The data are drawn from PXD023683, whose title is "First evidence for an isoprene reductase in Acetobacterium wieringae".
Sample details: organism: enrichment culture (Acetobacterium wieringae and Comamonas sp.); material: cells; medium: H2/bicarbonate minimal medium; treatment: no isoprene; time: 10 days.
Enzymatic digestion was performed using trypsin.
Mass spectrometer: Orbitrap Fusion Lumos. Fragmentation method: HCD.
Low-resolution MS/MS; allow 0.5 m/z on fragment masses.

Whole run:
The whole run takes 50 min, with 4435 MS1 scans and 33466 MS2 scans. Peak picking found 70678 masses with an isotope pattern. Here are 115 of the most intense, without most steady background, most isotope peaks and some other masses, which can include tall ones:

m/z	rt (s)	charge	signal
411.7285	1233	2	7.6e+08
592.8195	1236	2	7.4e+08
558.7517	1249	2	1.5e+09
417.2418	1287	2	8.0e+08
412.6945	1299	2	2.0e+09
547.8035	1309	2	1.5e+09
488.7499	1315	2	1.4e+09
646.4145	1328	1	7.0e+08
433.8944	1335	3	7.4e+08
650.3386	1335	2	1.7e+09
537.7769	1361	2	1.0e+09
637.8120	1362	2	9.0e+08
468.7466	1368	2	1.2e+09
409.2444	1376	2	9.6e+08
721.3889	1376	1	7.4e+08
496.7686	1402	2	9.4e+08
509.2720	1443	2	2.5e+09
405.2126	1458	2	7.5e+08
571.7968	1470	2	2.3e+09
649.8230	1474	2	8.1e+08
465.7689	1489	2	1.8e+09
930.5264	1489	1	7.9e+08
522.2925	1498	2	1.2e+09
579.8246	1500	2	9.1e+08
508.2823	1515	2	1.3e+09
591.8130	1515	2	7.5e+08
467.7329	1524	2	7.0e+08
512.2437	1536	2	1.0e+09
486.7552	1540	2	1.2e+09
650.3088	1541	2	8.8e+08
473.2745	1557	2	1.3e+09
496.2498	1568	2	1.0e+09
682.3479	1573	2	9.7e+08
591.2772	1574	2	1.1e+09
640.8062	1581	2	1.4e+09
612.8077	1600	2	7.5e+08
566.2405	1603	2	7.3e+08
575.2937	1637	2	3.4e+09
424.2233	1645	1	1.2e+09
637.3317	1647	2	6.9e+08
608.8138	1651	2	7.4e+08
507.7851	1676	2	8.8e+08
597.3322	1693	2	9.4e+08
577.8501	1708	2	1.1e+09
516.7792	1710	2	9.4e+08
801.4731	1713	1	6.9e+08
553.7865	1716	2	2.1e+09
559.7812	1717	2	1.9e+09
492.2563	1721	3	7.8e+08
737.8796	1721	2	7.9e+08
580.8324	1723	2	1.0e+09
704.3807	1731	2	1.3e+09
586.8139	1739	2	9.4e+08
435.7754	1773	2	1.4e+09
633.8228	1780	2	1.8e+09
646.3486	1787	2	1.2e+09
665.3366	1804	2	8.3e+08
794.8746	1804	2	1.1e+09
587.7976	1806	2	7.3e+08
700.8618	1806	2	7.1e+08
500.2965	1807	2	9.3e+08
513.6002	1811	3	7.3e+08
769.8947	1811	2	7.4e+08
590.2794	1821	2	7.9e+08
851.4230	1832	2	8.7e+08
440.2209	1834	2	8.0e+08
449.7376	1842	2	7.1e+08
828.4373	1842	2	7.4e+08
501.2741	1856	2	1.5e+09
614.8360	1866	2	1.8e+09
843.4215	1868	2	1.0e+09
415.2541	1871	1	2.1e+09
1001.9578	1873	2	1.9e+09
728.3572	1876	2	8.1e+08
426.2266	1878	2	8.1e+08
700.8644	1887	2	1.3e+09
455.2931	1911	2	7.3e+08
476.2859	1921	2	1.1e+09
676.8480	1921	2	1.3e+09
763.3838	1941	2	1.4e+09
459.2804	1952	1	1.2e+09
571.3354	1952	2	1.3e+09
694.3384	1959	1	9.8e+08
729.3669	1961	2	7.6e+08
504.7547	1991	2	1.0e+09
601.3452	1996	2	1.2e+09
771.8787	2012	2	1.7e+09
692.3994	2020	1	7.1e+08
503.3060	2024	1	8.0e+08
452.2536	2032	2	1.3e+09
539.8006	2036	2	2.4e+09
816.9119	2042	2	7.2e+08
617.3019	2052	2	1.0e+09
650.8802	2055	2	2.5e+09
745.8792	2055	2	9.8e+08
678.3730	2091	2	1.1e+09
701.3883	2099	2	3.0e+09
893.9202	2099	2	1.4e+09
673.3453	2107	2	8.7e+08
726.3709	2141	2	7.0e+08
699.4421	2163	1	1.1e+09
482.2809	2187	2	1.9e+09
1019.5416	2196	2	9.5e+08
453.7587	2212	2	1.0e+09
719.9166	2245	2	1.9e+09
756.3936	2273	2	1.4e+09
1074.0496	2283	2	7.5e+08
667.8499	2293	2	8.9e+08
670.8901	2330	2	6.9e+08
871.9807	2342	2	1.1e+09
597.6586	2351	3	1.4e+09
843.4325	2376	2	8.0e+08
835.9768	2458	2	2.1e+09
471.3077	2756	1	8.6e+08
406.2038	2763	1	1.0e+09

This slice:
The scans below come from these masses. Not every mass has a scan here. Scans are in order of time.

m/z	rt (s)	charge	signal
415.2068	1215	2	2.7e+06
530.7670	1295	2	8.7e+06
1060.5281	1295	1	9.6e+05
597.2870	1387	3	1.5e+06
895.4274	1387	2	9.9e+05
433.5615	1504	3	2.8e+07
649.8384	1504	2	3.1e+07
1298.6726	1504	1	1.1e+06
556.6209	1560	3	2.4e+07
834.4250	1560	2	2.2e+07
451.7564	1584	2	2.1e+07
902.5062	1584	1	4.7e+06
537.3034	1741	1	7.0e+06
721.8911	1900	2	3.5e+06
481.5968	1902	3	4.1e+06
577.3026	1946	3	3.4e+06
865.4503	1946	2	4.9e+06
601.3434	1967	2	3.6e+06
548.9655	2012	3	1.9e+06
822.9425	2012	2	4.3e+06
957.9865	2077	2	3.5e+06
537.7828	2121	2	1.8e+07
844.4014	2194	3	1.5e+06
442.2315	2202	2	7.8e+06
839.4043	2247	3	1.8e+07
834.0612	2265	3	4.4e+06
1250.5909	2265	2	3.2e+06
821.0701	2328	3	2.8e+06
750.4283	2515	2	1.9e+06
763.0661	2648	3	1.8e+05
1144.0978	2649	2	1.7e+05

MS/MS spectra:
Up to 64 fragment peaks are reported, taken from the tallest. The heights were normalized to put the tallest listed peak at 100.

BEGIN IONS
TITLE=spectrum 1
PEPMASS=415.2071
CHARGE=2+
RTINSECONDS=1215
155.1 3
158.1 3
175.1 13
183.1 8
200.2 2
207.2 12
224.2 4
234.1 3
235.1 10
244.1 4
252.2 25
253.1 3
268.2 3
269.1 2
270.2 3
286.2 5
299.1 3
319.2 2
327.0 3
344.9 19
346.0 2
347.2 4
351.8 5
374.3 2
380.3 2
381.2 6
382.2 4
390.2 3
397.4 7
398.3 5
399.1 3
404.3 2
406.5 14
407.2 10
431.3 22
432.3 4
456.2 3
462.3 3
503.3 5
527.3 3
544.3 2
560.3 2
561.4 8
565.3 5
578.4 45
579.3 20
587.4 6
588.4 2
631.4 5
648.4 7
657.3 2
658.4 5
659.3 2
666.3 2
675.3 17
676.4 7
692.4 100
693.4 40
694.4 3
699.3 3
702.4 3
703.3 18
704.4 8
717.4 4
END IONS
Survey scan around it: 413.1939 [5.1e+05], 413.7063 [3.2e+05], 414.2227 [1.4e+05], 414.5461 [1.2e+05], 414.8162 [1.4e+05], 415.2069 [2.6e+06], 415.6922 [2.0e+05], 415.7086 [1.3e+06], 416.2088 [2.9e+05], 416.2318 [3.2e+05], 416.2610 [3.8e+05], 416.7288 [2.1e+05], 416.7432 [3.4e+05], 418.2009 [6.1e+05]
Interpretation: HNFGAQR 99%
What each peak is: y1 175.1, a2 224.2, b2-H2O 234.1, b2-NH3 235.1, b2 252.2, y2-NH3 286.2, y3 374.3, b3-H2O 381.2, precursor-H2O^2 406.5, y4 431.3, y4 isotope 432.3, b4 456.2, b5 527.3, y5-NH3 561.4, y5 578.4, y5 isotope 579.3, y6-NH3 675.3, y6-NH3 isotope 676.4, y6 692.4, y6 isotope 693.4

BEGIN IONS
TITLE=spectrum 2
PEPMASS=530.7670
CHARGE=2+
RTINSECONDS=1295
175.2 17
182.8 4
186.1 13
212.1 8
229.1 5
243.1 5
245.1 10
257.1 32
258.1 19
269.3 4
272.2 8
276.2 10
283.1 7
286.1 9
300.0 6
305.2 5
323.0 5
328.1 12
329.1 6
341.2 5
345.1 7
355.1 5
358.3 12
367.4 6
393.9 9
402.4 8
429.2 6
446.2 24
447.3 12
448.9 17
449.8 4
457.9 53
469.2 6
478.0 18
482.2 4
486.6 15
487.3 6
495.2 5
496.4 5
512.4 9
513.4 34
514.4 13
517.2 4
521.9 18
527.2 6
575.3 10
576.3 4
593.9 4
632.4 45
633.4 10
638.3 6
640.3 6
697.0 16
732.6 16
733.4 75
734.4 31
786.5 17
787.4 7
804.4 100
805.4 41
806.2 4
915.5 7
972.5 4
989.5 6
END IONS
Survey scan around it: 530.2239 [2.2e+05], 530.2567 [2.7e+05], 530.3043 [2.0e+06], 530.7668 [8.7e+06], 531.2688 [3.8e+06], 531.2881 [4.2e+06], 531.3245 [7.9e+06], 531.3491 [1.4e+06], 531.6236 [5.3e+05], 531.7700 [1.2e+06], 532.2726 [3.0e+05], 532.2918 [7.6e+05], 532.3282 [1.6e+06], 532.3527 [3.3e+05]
Interpretation: AGQATGEGIEK 99%
What each peak is: a3 229.1, b3 257.1, y2 276.2, b4 328.1, y7-H2O^2 358.3, y8-H2O^2 393.9, y4 446.2, y9-H2O^2 457.9, b6-NH3 469.2, y10^2 495.2, precursor-H2O^2 521.9, y5 575.3, y5 isotope 576.3, y6 632.4, y6 isotope 633.4, y7 733.4, y7 isotope 734.4, y8-H2O 786.5, y8 804.4, y8 isotope 805.4, y9-NH3 915.5, y10-NH3 972.5, y10 989.5

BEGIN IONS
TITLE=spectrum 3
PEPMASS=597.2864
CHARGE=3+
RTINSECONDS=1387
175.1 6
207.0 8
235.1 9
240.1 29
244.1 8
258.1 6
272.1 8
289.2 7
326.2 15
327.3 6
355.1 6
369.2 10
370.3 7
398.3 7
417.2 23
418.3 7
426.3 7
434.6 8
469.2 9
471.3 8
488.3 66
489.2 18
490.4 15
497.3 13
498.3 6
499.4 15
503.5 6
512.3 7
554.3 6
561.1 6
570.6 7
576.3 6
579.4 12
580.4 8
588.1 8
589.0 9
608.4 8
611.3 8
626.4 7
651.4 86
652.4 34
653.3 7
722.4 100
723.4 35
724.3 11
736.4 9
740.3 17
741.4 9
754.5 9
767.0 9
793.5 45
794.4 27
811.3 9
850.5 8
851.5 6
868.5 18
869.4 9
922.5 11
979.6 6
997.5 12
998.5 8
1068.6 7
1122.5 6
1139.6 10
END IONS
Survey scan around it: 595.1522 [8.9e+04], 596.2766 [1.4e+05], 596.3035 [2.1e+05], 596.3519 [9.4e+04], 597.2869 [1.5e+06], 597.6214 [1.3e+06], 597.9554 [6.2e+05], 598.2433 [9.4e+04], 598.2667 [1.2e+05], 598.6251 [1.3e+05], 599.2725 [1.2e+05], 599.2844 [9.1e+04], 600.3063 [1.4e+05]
Interpretation: EKPAAEGANEAAYAQNR 99%
What each peak is: y1 175.1, b2-H2O 240.1, b2 258.1, y2-NH3 272.1, y2 289.2, y5^2 326.2, a4 398.3, y3 417.2, y3 isotope 418.3, b4 426.3, y4-NH3 471.3, y4 488.3, y4 isotope 489.2, b5 497.3, b5 isotope 498.3, b10^2 499.4, b12^2 570.6, b6-H2O 608.4, b6 626.4, y5 651.4, y5 isotope 652.4, y6 722.4, y6 isotope 723.4, b8-H2O 736.4, b8 754.5, y15^2 767.0, y7 793.5, y7 isotope 794.4, b9-H2O 850.5, b9 868.5, b9 isotope 869.4, y8 922.5, b10 997.5, b10 isotope 998.5, b11 1068.6, b12-NH3 1122.5, b12 1139.6

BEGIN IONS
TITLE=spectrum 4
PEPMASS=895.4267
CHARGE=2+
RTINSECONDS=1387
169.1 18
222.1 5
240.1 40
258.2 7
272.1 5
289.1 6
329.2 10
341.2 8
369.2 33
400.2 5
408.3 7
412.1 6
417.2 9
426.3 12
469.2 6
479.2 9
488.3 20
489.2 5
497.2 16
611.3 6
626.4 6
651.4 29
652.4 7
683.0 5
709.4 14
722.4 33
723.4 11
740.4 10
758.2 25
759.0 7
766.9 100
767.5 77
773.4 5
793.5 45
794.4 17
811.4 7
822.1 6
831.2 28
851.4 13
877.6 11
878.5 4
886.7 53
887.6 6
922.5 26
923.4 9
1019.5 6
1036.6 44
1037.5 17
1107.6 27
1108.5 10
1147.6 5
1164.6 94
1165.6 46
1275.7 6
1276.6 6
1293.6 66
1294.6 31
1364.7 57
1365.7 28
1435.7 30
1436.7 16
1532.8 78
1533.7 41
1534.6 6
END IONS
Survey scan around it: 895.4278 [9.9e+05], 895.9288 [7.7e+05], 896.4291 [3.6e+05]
Same neutral mass as scan 3, at another charge and at about the same time. Shared peaks include scan 3's y2, y3, y4, y5, y6, y7, y8 and y15^2.
Interpretation: EKPAAEGANEAAYAQNR 99%
What each peak is: b2-H2O 240.1, b2 258.2, y2-NH3 272.1, y2 289.1, y3-NH3 400.2, b4-H2O 408.3, y3 417.2, b4 426.3, a5 469.2, b5-H2O 479.2, y4 488.3, y4 isotope 489.2, b5 497.2, b6 626.4, y5 651.4, y5 isotope 652.4, y13^2 683.0, y14-H2O^2 709.4, y6 722.4, y6 isotope 723.4, y15^2 766.9, y7 793.5, y7 isotope 794.4, y16-H2O^2 822.1, y16^2 831.2, b9-NH3 851.4, precursor-H2O^2 886.7, y8 922.5, y8 isotope 923.4, y9-NH3 1019.5, y9 1036.6, y9 isotope 1037.5, y10 1107.6, y10 isotope 1108.5, y11-NH3 1147.6, y11 1164.6, y11 isotope 1165.6, y12-H2O 1275.7, y12-NH3 1276.6, y12 1293.6, y12 isotope 1294.6, y13 1364.7, y13 isotope 1365.7, y14 1435.7, y14 isotope 1436.7, y15 1532.8, y15 isotope 1533.7

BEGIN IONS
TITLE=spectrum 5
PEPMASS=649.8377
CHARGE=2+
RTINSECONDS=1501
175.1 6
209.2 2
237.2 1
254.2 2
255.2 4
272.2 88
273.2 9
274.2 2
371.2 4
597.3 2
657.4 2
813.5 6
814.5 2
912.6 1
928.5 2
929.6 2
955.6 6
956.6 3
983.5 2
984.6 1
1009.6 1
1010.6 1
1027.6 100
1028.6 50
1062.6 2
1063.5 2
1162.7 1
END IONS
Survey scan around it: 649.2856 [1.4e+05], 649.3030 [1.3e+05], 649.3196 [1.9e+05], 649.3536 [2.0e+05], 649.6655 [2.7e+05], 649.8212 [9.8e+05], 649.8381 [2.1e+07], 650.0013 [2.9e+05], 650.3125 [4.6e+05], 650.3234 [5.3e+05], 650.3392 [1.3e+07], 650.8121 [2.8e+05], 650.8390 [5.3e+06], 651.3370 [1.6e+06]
Interpretation: VDRPETTLDPR 99%
What each peak is: y1 175.1, y2-H2O 254.2, y2-NH3 255.2, y2 272.2, b3 371.2, b5 597.3, y7-H2O 813.5, b8 912.6, b9-H2O 1009.6, b9 1027.6, b9 isotope 1028.6

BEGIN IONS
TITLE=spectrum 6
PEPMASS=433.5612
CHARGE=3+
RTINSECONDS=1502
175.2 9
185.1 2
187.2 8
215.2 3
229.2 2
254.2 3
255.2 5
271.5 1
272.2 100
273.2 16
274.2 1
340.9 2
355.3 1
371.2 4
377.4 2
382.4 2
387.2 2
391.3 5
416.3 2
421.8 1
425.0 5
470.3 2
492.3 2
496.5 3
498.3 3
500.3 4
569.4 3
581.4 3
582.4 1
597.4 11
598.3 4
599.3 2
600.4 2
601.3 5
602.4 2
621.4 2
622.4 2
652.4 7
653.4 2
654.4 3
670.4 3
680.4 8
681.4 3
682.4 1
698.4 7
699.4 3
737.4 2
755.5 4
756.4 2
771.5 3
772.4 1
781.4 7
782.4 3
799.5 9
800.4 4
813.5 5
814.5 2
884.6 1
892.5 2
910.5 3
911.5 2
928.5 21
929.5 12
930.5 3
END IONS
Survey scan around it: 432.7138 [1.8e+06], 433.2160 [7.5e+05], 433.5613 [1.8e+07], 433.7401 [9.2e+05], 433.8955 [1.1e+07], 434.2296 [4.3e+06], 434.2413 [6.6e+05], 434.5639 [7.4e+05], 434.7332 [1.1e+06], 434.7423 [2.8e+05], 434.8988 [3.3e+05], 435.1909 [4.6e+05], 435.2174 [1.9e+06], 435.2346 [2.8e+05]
Same neutral mass as scan 5, in a different charge state and at about the same time. Recurring here: that scan's b3, b5, y1 and y2.
Interpretation: VDRPETTLDPR 99%
What each peak is: y1 175.2, a2 187.2, b2 215.2, y2-H2O 254.2, y2-NH3 255.2, y2 272.2, b3 371.2, y4 500.3, b5 597.4, b5 isotope 598.3, y10^2 600.4, y5 601.3, y5 isotope 602.4, b6 698.4, b6 isotope 699.4, b7-H2O 781.4, b7 799.5, b7 isotope 800.4, y7-H2O 813.5, y7-H2O isotope 814.5, y8-H2O 910.5, y8-H2O isotope 911.5, y8 928.5, y8 isotope 929.5

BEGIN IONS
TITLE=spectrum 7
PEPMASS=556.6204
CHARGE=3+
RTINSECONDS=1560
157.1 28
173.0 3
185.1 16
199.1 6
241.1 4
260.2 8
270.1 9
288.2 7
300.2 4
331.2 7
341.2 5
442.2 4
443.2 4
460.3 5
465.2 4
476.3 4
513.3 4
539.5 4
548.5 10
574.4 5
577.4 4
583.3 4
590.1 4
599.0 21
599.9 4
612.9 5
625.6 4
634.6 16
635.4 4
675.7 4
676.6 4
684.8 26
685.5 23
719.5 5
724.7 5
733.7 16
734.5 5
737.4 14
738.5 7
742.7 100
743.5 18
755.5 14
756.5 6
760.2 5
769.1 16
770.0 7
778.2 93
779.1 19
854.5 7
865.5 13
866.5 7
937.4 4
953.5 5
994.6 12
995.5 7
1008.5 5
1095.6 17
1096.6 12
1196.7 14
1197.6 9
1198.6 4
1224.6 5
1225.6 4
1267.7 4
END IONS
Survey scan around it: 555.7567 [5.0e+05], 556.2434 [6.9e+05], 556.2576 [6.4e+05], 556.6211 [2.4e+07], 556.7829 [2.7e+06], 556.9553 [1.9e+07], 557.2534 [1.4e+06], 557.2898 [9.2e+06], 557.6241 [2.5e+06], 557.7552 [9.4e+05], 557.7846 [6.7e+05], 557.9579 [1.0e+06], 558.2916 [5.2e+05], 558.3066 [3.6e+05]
Interpretation: LADTATTEKYNEAIK 99%
What each peak is: a2 157.1, b2 185.1, y2 260.2, b3 300.2, y3 331.2, y4-H2O 442.2, y4-NH3 443.2, y4 460.3, y9^2 548.5, y5 574.4, y10^2 599.0, y11^2 634.6, y12^2 684.8, y6-H2O 719.5, y13-H2O^2 733.7, y6 737.4, y6 isotope 738.5, y13^2 742.7, y14-H2O^2 769.1, y14^2 778.2, y7 865.5, y7 isotope 866.5, y8 994.6, y8 isotope 995.5, y9 1095.6, y9 isotope 1096.6, y10 1196.7, y10 isotope 1197.6, y11 1267.7

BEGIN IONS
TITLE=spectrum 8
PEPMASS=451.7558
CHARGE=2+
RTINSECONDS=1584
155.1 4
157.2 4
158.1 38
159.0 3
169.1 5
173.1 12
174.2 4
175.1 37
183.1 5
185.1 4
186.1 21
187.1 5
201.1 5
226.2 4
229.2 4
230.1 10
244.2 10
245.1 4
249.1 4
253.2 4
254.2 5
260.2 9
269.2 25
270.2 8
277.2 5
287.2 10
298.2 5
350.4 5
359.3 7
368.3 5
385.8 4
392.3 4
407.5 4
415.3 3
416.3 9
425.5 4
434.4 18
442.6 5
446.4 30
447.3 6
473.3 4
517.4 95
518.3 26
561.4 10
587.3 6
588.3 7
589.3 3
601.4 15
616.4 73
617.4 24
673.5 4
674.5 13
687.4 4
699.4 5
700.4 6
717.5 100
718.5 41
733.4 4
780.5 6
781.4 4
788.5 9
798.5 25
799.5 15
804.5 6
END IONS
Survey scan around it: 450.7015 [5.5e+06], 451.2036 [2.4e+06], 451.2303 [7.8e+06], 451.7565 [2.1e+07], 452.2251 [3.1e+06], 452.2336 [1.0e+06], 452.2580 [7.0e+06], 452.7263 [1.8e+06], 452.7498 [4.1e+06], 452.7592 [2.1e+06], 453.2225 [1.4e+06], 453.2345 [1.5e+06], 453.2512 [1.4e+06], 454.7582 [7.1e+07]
Interpretation: NATVASLAR 99%
What each peak is: y1-H2O 157.2, a2 158.1, b2-NH3 169.1, y1 175.1, b2 186.1, y2-NH3 229.2, b3-H2O 269.2, b3 287.2, y3 359.3, b4-H2O 368.3, y4 446.4, y4 isotope 447.3, y5 517.4, y5 isotope 518.3, y6 616.4, y6 isotope 617.4, y7-H2O 699.4, y7 717.5, y7 isotope 718.5, y8 788.5

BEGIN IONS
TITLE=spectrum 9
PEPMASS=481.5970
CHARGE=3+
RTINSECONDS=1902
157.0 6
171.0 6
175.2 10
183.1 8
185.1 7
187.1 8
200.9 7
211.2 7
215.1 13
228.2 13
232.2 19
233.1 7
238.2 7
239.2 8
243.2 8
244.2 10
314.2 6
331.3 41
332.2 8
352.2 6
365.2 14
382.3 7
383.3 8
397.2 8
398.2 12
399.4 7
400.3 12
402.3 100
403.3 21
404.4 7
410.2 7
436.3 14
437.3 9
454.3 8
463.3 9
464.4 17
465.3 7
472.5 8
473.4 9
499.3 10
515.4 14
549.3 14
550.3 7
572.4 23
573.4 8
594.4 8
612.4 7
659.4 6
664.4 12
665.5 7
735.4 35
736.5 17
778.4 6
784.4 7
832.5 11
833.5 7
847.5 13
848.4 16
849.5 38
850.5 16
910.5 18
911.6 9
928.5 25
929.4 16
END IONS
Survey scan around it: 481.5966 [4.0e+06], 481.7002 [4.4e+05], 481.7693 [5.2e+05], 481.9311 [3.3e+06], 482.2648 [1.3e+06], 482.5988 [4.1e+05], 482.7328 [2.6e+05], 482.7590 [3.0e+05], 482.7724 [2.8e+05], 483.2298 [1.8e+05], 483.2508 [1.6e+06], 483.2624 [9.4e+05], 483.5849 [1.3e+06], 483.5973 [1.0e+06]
Interpretation: FLHTLN[Deamidated]GSGLAVGR 95%
What each peak is: y1 175.2, y2-NH3 215.1, y2 232.2, b2-H2O 243.2, y3 331.3, b3 398.2, y4 402.3, y4 isotope 403.3, b8^2 436.3, b4 499.3, y5 515.4, y6 572.4, y6 isotope 573.4, b5-H2O 594.4, b5 612.4, y7 659.4, b7 784.4, b9-H2O 910.5, b9-H2O isotope 911.6, b9 928.5, b9 isotope 929.4

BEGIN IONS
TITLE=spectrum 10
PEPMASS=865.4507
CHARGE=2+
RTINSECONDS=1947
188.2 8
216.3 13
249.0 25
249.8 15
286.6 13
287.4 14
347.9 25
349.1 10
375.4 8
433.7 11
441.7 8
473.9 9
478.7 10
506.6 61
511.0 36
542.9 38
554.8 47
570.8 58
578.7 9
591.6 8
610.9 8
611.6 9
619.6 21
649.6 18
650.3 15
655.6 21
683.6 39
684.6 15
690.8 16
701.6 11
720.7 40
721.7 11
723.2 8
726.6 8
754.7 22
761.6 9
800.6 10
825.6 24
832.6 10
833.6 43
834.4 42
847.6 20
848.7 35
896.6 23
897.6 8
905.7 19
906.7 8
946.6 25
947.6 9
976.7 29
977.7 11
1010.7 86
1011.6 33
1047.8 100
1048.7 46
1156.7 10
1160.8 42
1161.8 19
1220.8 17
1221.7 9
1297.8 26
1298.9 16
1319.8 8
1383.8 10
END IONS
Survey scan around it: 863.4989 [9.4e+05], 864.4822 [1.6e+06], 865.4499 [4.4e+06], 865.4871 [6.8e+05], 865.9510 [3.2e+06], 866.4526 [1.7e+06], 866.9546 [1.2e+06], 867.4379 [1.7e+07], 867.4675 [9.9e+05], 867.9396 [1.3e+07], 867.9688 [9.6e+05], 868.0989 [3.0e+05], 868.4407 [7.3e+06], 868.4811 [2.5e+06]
Interpretation: DVAM[Oxidation]HIAAANPLYVTK 99%
What each peak is: b12^2 610.9, y12^2 649.6, a6 655.6, b6 683.6, b6 isotope 684.6, y6 720.7, y6 isotope 721.7, y13^2 723.2, a7 726.6, b7 754.7, b8 825.6, b9 896.6, b9 isotope 897.6, y8 905.7, y8 isotope 906.7, y9 976.7, y9 isotope 977.7, b10 1010.7, b10 isotope 1011.6, y10 1047.8, y10 isotope 1048.7, y11 1160.8, y11 isotope 1161.8, b12 1220.8, b12 isotope 1221.7, y12 1297.8, y12 isotope 1298.9, b13 1383.8

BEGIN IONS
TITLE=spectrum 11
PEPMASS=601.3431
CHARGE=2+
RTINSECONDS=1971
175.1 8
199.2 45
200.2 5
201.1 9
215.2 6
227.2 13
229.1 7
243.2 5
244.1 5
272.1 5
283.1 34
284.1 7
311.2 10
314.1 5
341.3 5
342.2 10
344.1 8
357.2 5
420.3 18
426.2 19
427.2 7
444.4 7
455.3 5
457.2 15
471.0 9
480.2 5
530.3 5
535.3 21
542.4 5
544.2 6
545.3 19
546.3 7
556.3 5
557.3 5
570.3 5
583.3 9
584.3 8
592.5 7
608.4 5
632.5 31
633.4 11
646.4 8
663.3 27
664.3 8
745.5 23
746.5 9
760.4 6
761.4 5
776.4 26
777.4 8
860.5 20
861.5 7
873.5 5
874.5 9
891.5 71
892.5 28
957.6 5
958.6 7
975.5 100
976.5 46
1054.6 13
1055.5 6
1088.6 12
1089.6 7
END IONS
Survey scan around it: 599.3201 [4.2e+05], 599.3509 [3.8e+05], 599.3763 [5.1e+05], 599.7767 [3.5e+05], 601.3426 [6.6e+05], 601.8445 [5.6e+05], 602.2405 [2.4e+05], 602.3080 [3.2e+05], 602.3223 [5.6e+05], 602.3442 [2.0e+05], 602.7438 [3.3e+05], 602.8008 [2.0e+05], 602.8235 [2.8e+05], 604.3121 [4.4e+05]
Interpretation: LIDDLSTAVVR 99%
What each peak is: y1 175.1, a2 199.2, b2 227.2, a3 314.1, b3 342.2, y4-H2O 426.2, y4-H2O isotope 427.2, y4 444.4, b4 457.2, a5 542.4, y5 545.3, y5 isotope 546.3, b5 570.3, precursor-H2O^2 592.5, y6 632.5, y6 isotope 633.4, y7 745.5, y7 isotope 746.5, y8 860.5, y8 isotope 861.5, y9-H2O 957.6, y9-NH3 958.6, y9 975.5, y9 isotope 976.5, y10 1088.6, y10 isotope 1089.6

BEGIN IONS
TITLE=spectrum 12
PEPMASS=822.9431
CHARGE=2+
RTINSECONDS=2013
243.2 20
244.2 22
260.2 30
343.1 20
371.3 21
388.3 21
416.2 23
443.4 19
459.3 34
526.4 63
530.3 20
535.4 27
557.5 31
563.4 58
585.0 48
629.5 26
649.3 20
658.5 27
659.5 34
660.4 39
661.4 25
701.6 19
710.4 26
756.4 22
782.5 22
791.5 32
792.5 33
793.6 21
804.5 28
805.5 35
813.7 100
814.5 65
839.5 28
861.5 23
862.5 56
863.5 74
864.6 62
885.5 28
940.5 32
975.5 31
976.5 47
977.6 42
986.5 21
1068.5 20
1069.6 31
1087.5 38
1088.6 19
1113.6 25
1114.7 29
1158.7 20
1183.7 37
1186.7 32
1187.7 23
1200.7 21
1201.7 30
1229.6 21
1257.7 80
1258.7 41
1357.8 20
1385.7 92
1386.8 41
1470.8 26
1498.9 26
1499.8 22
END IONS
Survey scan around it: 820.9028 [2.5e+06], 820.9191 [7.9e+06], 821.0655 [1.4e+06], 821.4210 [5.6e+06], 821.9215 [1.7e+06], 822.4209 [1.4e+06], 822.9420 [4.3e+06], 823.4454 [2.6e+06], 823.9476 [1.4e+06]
Interpretation: ERDEILETTVAQLK 99%
What each peak is: y2-NH3 243.2, y2 260.2, y3-NH3 371.3, y3 388.3, b7^2 443.4, y4 459.3, b4 530.3, b11^2 629.5, y6 659.5, b6 756.4, precursor-H2O^2 813.7, b7 885.5, b8 986.5, b9-H2O 1069.6, b9 1087.5, b9 isotope 1088.6, a10 1158.7, b10 1186.7, b10 isotope 1187.7, b11 1257.7, b11 isotope 1258.7, b12 1385.7, b12 isotope 1386.8, a13 1470.8, b13 or y13-NH3 1498.9

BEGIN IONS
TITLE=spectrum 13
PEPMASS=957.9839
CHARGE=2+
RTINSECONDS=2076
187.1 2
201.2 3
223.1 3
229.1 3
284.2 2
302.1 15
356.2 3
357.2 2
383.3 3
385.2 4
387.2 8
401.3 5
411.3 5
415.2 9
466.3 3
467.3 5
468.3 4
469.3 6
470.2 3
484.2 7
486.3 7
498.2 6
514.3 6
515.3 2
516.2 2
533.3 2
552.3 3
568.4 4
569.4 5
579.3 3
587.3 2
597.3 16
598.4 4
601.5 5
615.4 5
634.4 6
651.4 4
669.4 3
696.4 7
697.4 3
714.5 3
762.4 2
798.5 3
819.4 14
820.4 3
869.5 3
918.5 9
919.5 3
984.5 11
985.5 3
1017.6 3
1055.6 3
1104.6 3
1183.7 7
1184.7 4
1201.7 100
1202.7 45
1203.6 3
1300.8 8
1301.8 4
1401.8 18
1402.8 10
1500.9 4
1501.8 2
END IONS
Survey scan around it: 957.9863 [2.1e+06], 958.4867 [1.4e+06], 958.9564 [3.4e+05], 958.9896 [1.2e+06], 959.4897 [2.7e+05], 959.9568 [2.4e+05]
Interpretation: GEDLVTVPSVVGQTEADAK 99%
What each peak is: b2 187.1, y2-NH3 201.2, b3-H2O 284.2, b3 302.1, a4 or y4-NH3 387.2, b4 415.2, a5 486.3, b5 514.3, y5 533.3, a6 587.3, b6-H2O 597.3, b6-H2O isotope 598.4, y12^2 601.5, b6 615.4, y6 634.4, b7-H2O 696.4, b7 714.5, y7 762.4, y8 819.4, y8 isotope 820.4, y9 918.5, y9 isotope 919.5, y10 1017.6, y11 1104.6, y12-H2O 1183.7, y12 1201.7, y12 isotope 1202.7, y13 1300.8, y13 isotope 1301.8, y14 1401.8, y14 isotope 1402.8, y15 1500.9, y15 isotope 1501.8

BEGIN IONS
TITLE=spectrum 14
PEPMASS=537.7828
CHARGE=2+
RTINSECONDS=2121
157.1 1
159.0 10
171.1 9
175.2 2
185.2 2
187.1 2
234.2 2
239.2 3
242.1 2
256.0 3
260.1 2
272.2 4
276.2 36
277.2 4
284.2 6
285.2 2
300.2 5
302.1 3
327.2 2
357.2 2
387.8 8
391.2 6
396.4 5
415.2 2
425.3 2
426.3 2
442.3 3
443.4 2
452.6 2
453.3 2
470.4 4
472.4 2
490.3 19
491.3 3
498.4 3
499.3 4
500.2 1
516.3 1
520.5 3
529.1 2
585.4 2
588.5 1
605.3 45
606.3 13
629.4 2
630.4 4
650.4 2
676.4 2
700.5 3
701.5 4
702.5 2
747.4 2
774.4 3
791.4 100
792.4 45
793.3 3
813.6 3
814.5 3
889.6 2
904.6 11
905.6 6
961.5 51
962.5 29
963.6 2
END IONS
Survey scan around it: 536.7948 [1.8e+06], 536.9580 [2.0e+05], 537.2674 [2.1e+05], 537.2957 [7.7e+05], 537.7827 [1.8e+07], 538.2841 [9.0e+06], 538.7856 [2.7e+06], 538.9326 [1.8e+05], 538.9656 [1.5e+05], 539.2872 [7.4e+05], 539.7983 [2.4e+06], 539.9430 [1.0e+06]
Interpretation: IGIWDVDTR 99%
What each peak is: W immonium 159.0, b2 171.1, y1 175.2, y2 276.2, b3 284.2, y3 391.2, y6^2 396.4, a4 442.3, b4 470.4, y4 490.3, y4 isotope 491.3, b5 585.4, y5 605.3, y5 isotope 606.3, y6-NH3 774.4, y6 791.4, y6 isotope 792.4, y7 904.6, y7 isotope 905.6, y8 961.5, y8 isotope 962.5

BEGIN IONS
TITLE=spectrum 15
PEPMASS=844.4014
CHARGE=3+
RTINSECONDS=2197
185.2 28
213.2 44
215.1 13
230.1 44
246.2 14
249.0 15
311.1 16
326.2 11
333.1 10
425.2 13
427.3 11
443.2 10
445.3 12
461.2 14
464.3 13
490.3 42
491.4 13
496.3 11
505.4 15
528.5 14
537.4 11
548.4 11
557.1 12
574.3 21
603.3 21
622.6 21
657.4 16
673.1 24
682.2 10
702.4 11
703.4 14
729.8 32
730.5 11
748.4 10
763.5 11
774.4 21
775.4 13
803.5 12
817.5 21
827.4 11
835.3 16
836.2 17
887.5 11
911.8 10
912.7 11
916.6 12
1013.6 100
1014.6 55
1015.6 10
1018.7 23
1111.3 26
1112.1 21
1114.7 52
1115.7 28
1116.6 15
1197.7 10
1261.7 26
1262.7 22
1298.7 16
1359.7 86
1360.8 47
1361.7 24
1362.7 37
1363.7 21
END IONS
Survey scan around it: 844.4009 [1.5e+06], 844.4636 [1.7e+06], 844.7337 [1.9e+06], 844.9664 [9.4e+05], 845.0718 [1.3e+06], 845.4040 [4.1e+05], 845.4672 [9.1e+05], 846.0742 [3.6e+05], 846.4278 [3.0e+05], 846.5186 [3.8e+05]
Interpretation: YM[Oxidation]NANVAGVHVPDEMIAELQADK 99%
What each peak is: b3^2 213.2, b2 311.1, y3 333.1, b3 425.2, y4 461.2, b4 496.3, b10^2 537.4, y5 or y10^2 574.3, y6 703.4, y13^2 729.8, b14-H2O^2 748.4, y7 774.4, y7 isotope 775.4, y8 887.5, y19^2 or y9 1018.7, y21^2 1111.3, y12 1359.7, y12 isotope 1360.8

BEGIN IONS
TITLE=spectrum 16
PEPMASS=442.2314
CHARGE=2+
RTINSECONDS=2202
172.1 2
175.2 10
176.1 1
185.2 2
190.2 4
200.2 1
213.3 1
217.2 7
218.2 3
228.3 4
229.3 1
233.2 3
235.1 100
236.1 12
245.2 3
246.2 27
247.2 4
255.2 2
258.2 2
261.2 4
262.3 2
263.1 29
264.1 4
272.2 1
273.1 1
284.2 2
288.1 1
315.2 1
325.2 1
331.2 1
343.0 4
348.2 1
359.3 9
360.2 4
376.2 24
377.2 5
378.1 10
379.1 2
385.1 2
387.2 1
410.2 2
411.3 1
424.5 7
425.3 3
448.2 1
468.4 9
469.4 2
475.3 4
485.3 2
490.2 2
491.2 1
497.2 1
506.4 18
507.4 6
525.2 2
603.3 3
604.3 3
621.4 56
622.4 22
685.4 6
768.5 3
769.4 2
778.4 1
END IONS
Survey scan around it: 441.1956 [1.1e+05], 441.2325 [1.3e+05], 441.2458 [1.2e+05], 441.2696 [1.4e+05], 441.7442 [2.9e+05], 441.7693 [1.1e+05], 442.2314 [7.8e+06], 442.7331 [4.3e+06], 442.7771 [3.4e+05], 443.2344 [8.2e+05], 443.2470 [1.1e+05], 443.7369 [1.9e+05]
Interpretation: DFDFIVK 99%
What each peak is: y2-H2O 228.3, a2 235.1, b2-H2O 245.2, y2 246.2, b2 263.1, y3 359.3, b3 378.1, b3 isotope 379.1, y4 506.4, b4 525.2, y5-H2O 603.3, y5 621.4, y5 isotope 622.4, y6 768.5, y6 isotope 769.4

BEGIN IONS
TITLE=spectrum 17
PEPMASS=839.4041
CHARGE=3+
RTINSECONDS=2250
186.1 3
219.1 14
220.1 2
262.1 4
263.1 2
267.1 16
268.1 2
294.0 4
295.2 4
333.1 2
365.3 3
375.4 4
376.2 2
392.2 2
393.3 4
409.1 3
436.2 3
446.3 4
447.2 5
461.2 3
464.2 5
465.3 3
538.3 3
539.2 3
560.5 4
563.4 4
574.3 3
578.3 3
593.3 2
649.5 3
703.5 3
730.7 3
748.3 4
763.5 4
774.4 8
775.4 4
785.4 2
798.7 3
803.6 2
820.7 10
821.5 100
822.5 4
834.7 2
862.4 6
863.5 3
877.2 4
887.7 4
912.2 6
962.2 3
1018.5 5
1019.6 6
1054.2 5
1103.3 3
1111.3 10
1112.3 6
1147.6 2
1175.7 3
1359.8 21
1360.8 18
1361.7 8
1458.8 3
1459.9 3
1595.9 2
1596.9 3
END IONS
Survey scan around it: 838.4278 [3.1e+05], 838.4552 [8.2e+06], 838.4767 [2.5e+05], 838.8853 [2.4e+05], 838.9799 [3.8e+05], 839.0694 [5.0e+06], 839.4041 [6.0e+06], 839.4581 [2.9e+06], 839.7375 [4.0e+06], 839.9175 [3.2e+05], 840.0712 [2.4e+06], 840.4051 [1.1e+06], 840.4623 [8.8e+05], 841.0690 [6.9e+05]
Interpretation: YMNANVAGVHVPDEMIAELQADK with an M+1 precursor 95%
What each peak is: y2 262.1, a2 267.1, b2 295.2, y3 333.1, b3-NH3 392.2, b3 409.1, y4 461.2, y6 703.5, y7 774.4, y7 isotope 775.4, y14^2 798.7, b8 821.5, b8 isotope 822.5, y8 887.7, y17^2 912.2, y20^2 1054.2, y21^2 1111.3, y10 1147.6, y12 1359.8, y12 isotope 1360.8, y13 1458.8, y13 isotope 1459.9, y14 1595.9, y14 isotope 1596.9

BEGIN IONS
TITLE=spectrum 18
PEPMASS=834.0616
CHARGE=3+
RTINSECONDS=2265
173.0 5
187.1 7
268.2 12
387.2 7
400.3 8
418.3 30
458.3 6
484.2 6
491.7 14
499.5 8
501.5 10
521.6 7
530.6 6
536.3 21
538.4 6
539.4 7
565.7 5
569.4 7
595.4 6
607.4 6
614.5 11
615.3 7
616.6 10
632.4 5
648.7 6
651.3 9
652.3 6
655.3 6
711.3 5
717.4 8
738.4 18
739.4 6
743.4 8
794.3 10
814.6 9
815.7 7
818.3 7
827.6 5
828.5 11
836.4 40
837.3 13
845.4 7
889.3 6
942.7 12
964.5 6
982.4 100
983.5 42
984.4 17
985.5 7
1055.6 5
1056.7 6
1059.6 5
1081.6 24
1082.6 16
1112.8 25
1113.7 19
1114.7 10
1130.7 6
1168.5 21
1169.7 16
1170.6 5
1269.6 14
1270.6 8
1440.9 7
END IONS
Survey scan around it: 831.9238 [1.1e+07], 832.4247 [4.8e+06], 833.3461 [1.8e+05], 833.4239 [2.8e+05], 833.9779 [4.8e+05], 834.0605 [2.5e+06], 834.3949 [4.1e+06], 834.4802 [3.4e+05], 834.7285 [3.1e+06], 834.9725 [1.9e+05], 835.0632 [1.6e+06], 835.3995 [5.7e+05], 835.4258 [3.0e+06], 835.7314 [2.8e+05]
Interpretation: ATITNMGAELGATTSVFPSDEMTR 99%
What each peak is: b2 173.0, b3-H2O 268.2, b4 387.2, y7^2 418.3, b5-NH3 484.2, y8^2 491.7, b5 501.5, y4 536.3, b13-H2O^2 607.4, b13^2 616.6, b6 632.4, y5 651.3, y6 738.4, y6 isotope 739.4, b8-NH3 743.4, y7-NH3 818.3, precursor-H2O^3 828.5, y8-H2O 964.5, y8 982.4, y8 isotope 983.5, b11 1059.6, y9 1081.6, y9 isotope 1082.6, b12 1130.7, y10 1168.5, y10 isotope 1169.7, y11 1269.6, y11 isotope 1270.6

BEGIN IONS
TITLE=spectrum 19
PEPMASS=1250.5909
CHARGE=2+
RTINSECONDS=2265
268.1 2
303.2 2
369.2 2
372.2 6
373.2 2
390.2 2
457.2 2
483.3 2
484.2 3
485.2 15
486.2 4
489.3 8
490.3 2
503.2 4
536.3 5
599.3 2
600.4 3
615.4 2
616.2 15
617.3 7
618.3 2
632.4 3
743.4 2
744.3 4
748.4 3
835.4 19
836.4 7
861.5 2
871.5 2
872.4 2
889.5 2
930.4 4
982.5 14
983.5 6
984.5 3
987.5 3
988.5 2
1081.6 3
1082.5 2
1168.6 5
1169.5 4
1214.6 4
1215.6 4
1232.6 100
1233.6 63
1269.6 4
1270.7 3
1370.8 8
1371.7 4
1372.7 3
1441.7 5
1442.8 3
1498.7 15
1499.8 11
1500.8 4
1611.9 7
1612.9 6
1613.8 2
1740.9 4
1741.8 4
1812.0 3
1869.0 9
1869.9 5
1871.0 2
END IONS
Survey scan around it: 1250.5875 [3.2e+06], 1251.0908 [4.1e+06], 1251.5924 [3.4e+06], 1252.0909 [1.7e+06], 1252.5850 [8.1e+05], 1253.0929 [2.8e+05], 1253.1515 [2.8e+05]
Same neutral mass as scan 18, at another charge and at about the same time. Shared peaks include scan 18's b6, y4, y8, y9, y10 and y11.
Interpretation: ATITNMGAELGATTSVFPSDEMTR 98%
What each peak is: b5-H2O 483.3, b5-NH3 484.2, y4 536.3, b6-NH3 615.4, b6 632.4, b8-NH3 743.4, y7 835.4, y7 isotope 836.4, a9 861.5, b9-H2O 871.5, b9-NH3 872.4, b9 889.5, y8 982.5, y8 isotope 983.5, y9 1081.6, y9 isotope 1082.5, y10 1168.6, y10 isotope 1169.5, b13-NH3 1214.6, y11 1269.6, y11 isotope 1270.7, y12 1370.8, y12 isotope 1371.7, y13 1441.7, y13 isotope 1442.8, y14 1498.7, y14 isotope 1499.8, y15 1611.9, y15 isotope 1612.9, y16 1740.9, y16 isotope 1741.8, y17 1812.0, y18 1869.0, y18 isotope 1869.9

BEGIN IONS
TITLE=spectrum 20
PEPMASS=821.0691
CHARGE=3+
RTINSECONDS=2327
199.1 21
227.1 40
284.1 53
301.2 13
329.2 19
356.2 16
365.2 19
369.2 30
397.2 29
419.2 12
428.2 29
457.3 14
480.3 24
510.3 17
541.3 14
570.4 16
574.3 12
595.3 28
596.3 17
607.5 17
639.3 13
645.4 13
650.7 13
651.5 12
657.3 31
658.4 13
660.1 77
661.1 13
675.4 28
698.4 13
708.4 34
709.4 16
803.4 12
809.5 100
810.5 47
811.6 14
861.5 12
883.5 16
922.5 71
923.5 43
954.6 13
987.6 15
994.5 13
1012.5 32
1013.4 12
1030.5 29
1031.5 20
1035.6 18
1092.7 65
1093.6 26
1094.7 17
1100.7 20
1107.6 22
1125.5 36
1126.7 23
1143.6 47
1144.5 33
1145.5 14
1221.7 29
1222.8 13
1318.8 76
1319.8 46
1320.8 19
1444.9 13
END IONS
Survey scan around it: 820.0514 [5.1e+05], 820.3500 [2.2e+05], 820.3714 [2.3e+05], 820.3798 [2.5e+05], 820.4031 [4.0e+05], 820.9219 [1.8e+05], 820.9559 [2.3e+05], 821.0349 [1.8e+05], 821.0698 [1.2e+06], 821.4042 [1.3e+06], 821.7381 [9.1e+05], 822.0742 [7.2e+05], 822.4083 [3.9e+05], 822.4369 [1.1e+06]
Interpretation: ENDSKTPEELPEGLITIDDFAK 99%
What each peak is: b2-NH3 227.1, y3 365.2, b4-H2O 428.2, y4 480.3, b5 574.3, y5 595.3, b6-H2O 657.3, b6-H2O isotope 658.4, y12^2 660.1, b6 675.4, y6 708.4, y6 isotope 709.4, y7 809.5, y7 isotope 810.5, b8-H2O 883.5, y8 922.5, y8 isotope 923.5, b9-H2O 1012.5, b9 1030.5, b9 isotope 1031.5, y9 1035.6, y10 1092.7, y10 isotope 1093.6, y20-H2O^2 1100.7, b10-H2O 1125.5, b10-H2O isotope 1126.7, b10 1143.6, b10 isotope 1144.5, y11 1221.7, y11 isotope 1222.8, y12 1318.8, y12 isotope 1319.8

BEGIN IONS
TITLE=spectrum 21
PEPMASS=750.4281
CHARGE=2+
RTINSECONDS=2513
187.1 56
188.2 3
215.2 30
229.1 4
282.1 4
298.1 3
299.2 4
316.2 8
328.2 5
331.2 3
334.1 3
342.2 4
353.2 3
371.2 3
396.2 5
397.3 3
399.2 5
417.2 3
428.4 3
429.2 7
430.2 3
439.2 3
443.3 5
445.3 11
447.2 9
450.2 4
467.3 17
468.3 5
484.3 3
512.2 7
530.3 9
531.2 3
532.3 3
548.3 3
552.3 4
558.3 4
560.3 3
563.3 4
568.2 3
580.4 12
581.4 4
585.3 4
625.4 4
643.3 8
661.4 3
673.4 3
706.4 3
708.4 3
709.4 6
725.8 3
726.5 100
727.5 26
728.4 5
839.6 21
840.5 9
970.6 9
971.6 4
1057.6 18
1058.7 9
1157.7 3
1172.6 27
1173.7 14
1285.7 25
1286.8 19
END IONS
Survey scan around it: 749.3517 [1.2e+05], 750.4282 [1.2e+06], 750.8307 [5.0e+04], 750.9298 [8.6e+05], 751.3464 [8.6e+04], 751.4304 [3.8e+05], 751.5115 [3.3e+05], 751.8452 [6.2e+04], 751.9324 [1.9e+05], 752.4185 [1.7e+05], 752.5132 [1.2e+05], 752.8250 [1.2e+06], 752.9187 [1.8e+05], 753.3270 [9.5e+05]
Interpretation: TILDSMIPAINAIK 99%
What each peak is: a2 187.1, b2 215.2, b3 328.2, y3 331.2, b4 443.3, y4 445.3, b5-H2O 512.2, b5 530.3, b5 isotope 531.2, y5 558.3, b6-H2O 643.3, b6 661.4, y7-H2O 708.4, y7-NH3 709.4, y7 726.5, y7 isotope 727.5, y8 839.6, y8 isotope 840.5, y9 970.6, y9 isotope 971.6, y10 1057.6, y10 isotope 1058.7, y11 1172.6, y11 isotope 1173.7, y12 1285.7, y12 isotope 1286.8

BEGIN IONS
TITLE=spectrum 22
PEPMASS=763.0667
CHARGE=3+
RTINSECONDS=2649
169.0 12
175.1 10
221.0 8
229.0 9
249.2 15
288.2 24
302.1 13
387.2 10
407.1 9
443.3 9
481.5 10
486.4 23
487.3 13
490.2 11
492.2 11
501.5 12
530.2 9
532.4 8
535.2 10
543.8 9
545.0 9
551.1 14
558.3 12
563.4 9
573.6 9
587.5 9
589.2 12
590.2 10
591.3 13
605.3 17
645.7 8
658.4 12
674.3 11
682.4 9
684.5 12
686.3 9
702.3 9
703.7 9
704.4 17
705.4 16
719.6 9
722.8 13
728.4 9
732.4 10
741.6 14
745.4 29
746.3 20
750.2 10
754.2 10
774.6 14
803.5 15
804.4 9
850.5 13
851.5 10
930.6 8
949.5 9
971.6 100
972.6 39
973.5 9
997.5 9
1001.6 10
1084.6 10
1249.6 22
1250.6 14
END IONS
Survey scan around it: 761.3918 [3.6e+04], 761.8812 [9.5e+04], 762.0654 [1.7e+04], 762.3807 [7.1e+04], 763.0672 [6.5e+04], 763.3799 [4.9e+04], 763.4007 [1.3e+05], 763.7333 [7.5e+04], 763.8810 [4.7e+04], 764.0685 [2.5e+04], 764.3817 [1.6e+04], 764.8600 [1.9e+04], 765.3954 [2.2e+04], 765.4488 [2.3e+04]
Interpretation: EVDGGMETLSLALPAVVTTDLR 90%
What each peak is: y1 175.1, y2 288.2, b6 589.2, y5 605.3, y6 704.4, y7 803.5, y7 isotope 804.4, y16^2 850.5, y9 971.6, y10 1084.6

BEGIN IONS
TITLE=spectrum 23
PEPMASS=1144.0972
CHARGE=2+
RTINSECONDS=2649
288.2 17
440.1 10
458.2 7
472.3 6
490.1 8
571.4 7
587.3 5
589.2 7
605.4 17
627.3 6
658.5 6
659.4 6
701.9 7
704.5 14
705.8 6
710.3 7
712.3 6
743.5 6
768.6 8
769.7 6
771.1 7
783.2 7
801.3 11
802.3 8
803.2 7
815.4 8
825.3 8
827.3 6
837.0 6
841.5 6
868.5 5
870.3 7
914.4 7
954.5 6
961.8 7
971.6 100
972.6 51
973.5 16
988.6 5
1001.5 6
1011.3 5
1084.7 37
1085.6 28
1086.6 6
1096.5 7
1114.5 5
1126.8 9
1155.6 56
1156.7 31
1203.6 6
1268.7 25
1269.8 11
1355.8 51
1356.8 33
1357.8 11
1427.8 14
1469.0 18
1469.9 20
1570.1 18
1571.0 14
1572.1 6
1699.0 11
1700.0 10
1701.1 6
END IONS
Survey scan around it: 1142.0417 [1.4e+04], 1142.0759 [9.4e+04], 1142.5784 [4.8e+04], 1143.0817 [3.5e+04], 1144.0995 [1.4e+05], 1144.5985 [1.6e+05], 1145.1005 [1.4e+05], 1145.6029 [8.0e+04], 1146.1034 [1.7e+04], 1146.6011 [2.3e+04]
Same neutral mass as scan 22, at another charge and at about the same time. The peaks in common include scan 22's b6, y2, y5, y6, y9 and y10.
Interpretation: EVDGGMETLSLALPAVVTTDLR 99%
What each peak is: y2 288.2, b5-H2O 440.1, b5 458.2, b6-H2O 571.4, y5-H2O 587.3, b6 589.2, y5 605.4, y6 704.5, b8-H2O 801.3, b9-H2O 914.4, y9-NH3 954.5, y9 971.6, y9 isotope 972.6, b10-H2O 1001.5, y10 1084.7, y10 isotope 1085.6, b11-H2O 1114.5, y11 1155.6, y11 isotope 1156.7, b12 1203.6, y12 1268.7, y12 isotope 1269.8, y13 1355.8, y13 isotope 1356.8, y14 1469.0, y14 isotope 1469.9, y15 1570.1, y15 isotope 1571.0, y16 1699.0, y16 isotope 1700.0

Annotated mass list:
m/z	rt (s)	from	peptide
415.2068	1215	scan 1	HNFGAQR
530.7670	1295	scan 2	AGQATGEGIEK
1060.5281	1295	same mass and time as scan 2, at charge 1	AGQATGEGIEK
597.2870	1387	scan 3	EKPAAEGANEAAYAQNR
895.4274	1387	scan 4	EKPAAEGANEAAYAQNR
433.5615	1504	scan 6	VDRPETTLDPR
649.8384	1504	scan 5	VDRPETTLDPR
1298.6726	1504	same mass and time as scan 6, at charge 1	VDRPETTLDPR
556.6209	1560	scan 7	LADTATTEKYNEAIK
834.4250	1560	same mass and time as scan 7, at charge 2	LADTATTEKYNEAIK
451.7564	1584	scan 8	NATVASLAR
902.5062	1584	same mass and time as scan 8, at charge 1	NATVASLAR
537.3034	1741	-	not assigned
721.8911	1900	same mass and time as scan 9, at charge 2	FLHTLN[Deamidated]GSGLAVGR
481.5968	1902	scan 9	FLHTLN[Deamidated]GSGLAVGR
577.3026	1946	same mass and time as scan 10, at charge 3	DVAM[Oxidation]HIAAANPLYVTK
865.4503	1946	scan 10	DVAM[Oxidation]HIAAANPLYVTK
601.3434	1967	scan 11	LIDDLSTAVVR
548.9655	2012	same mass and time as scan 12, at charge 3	ERDEILETTVAQLK
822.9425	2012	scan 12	ERDEILETTVAQLK
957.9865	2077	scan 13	GEDLVTVPSVVGQTEADAK
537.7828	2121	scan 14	IGIWDVDTR
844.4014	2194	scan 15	YM[Oxidation]NANVAGVHVPDEMIAELQADK
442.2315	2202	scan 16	DFDFIVK
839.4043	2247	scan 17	YMNANVAGVHVPDEMIAELQADK with an M+1 precursor
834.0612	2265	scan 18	ATITNMGAELGATTSVFPSDEMTR
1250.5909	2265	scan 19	ATITNMGAELGATTSVFPSDEMTR
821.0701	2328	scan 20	ENDSKTPEELPEGLITIDDFAK
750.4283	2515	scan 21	TILDSMIPAINAIK
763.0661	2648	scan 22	EVDGGMETLSLALPAVVTTDLR
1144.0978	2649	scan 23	EVDGGMETLSLALPAVVTTDLR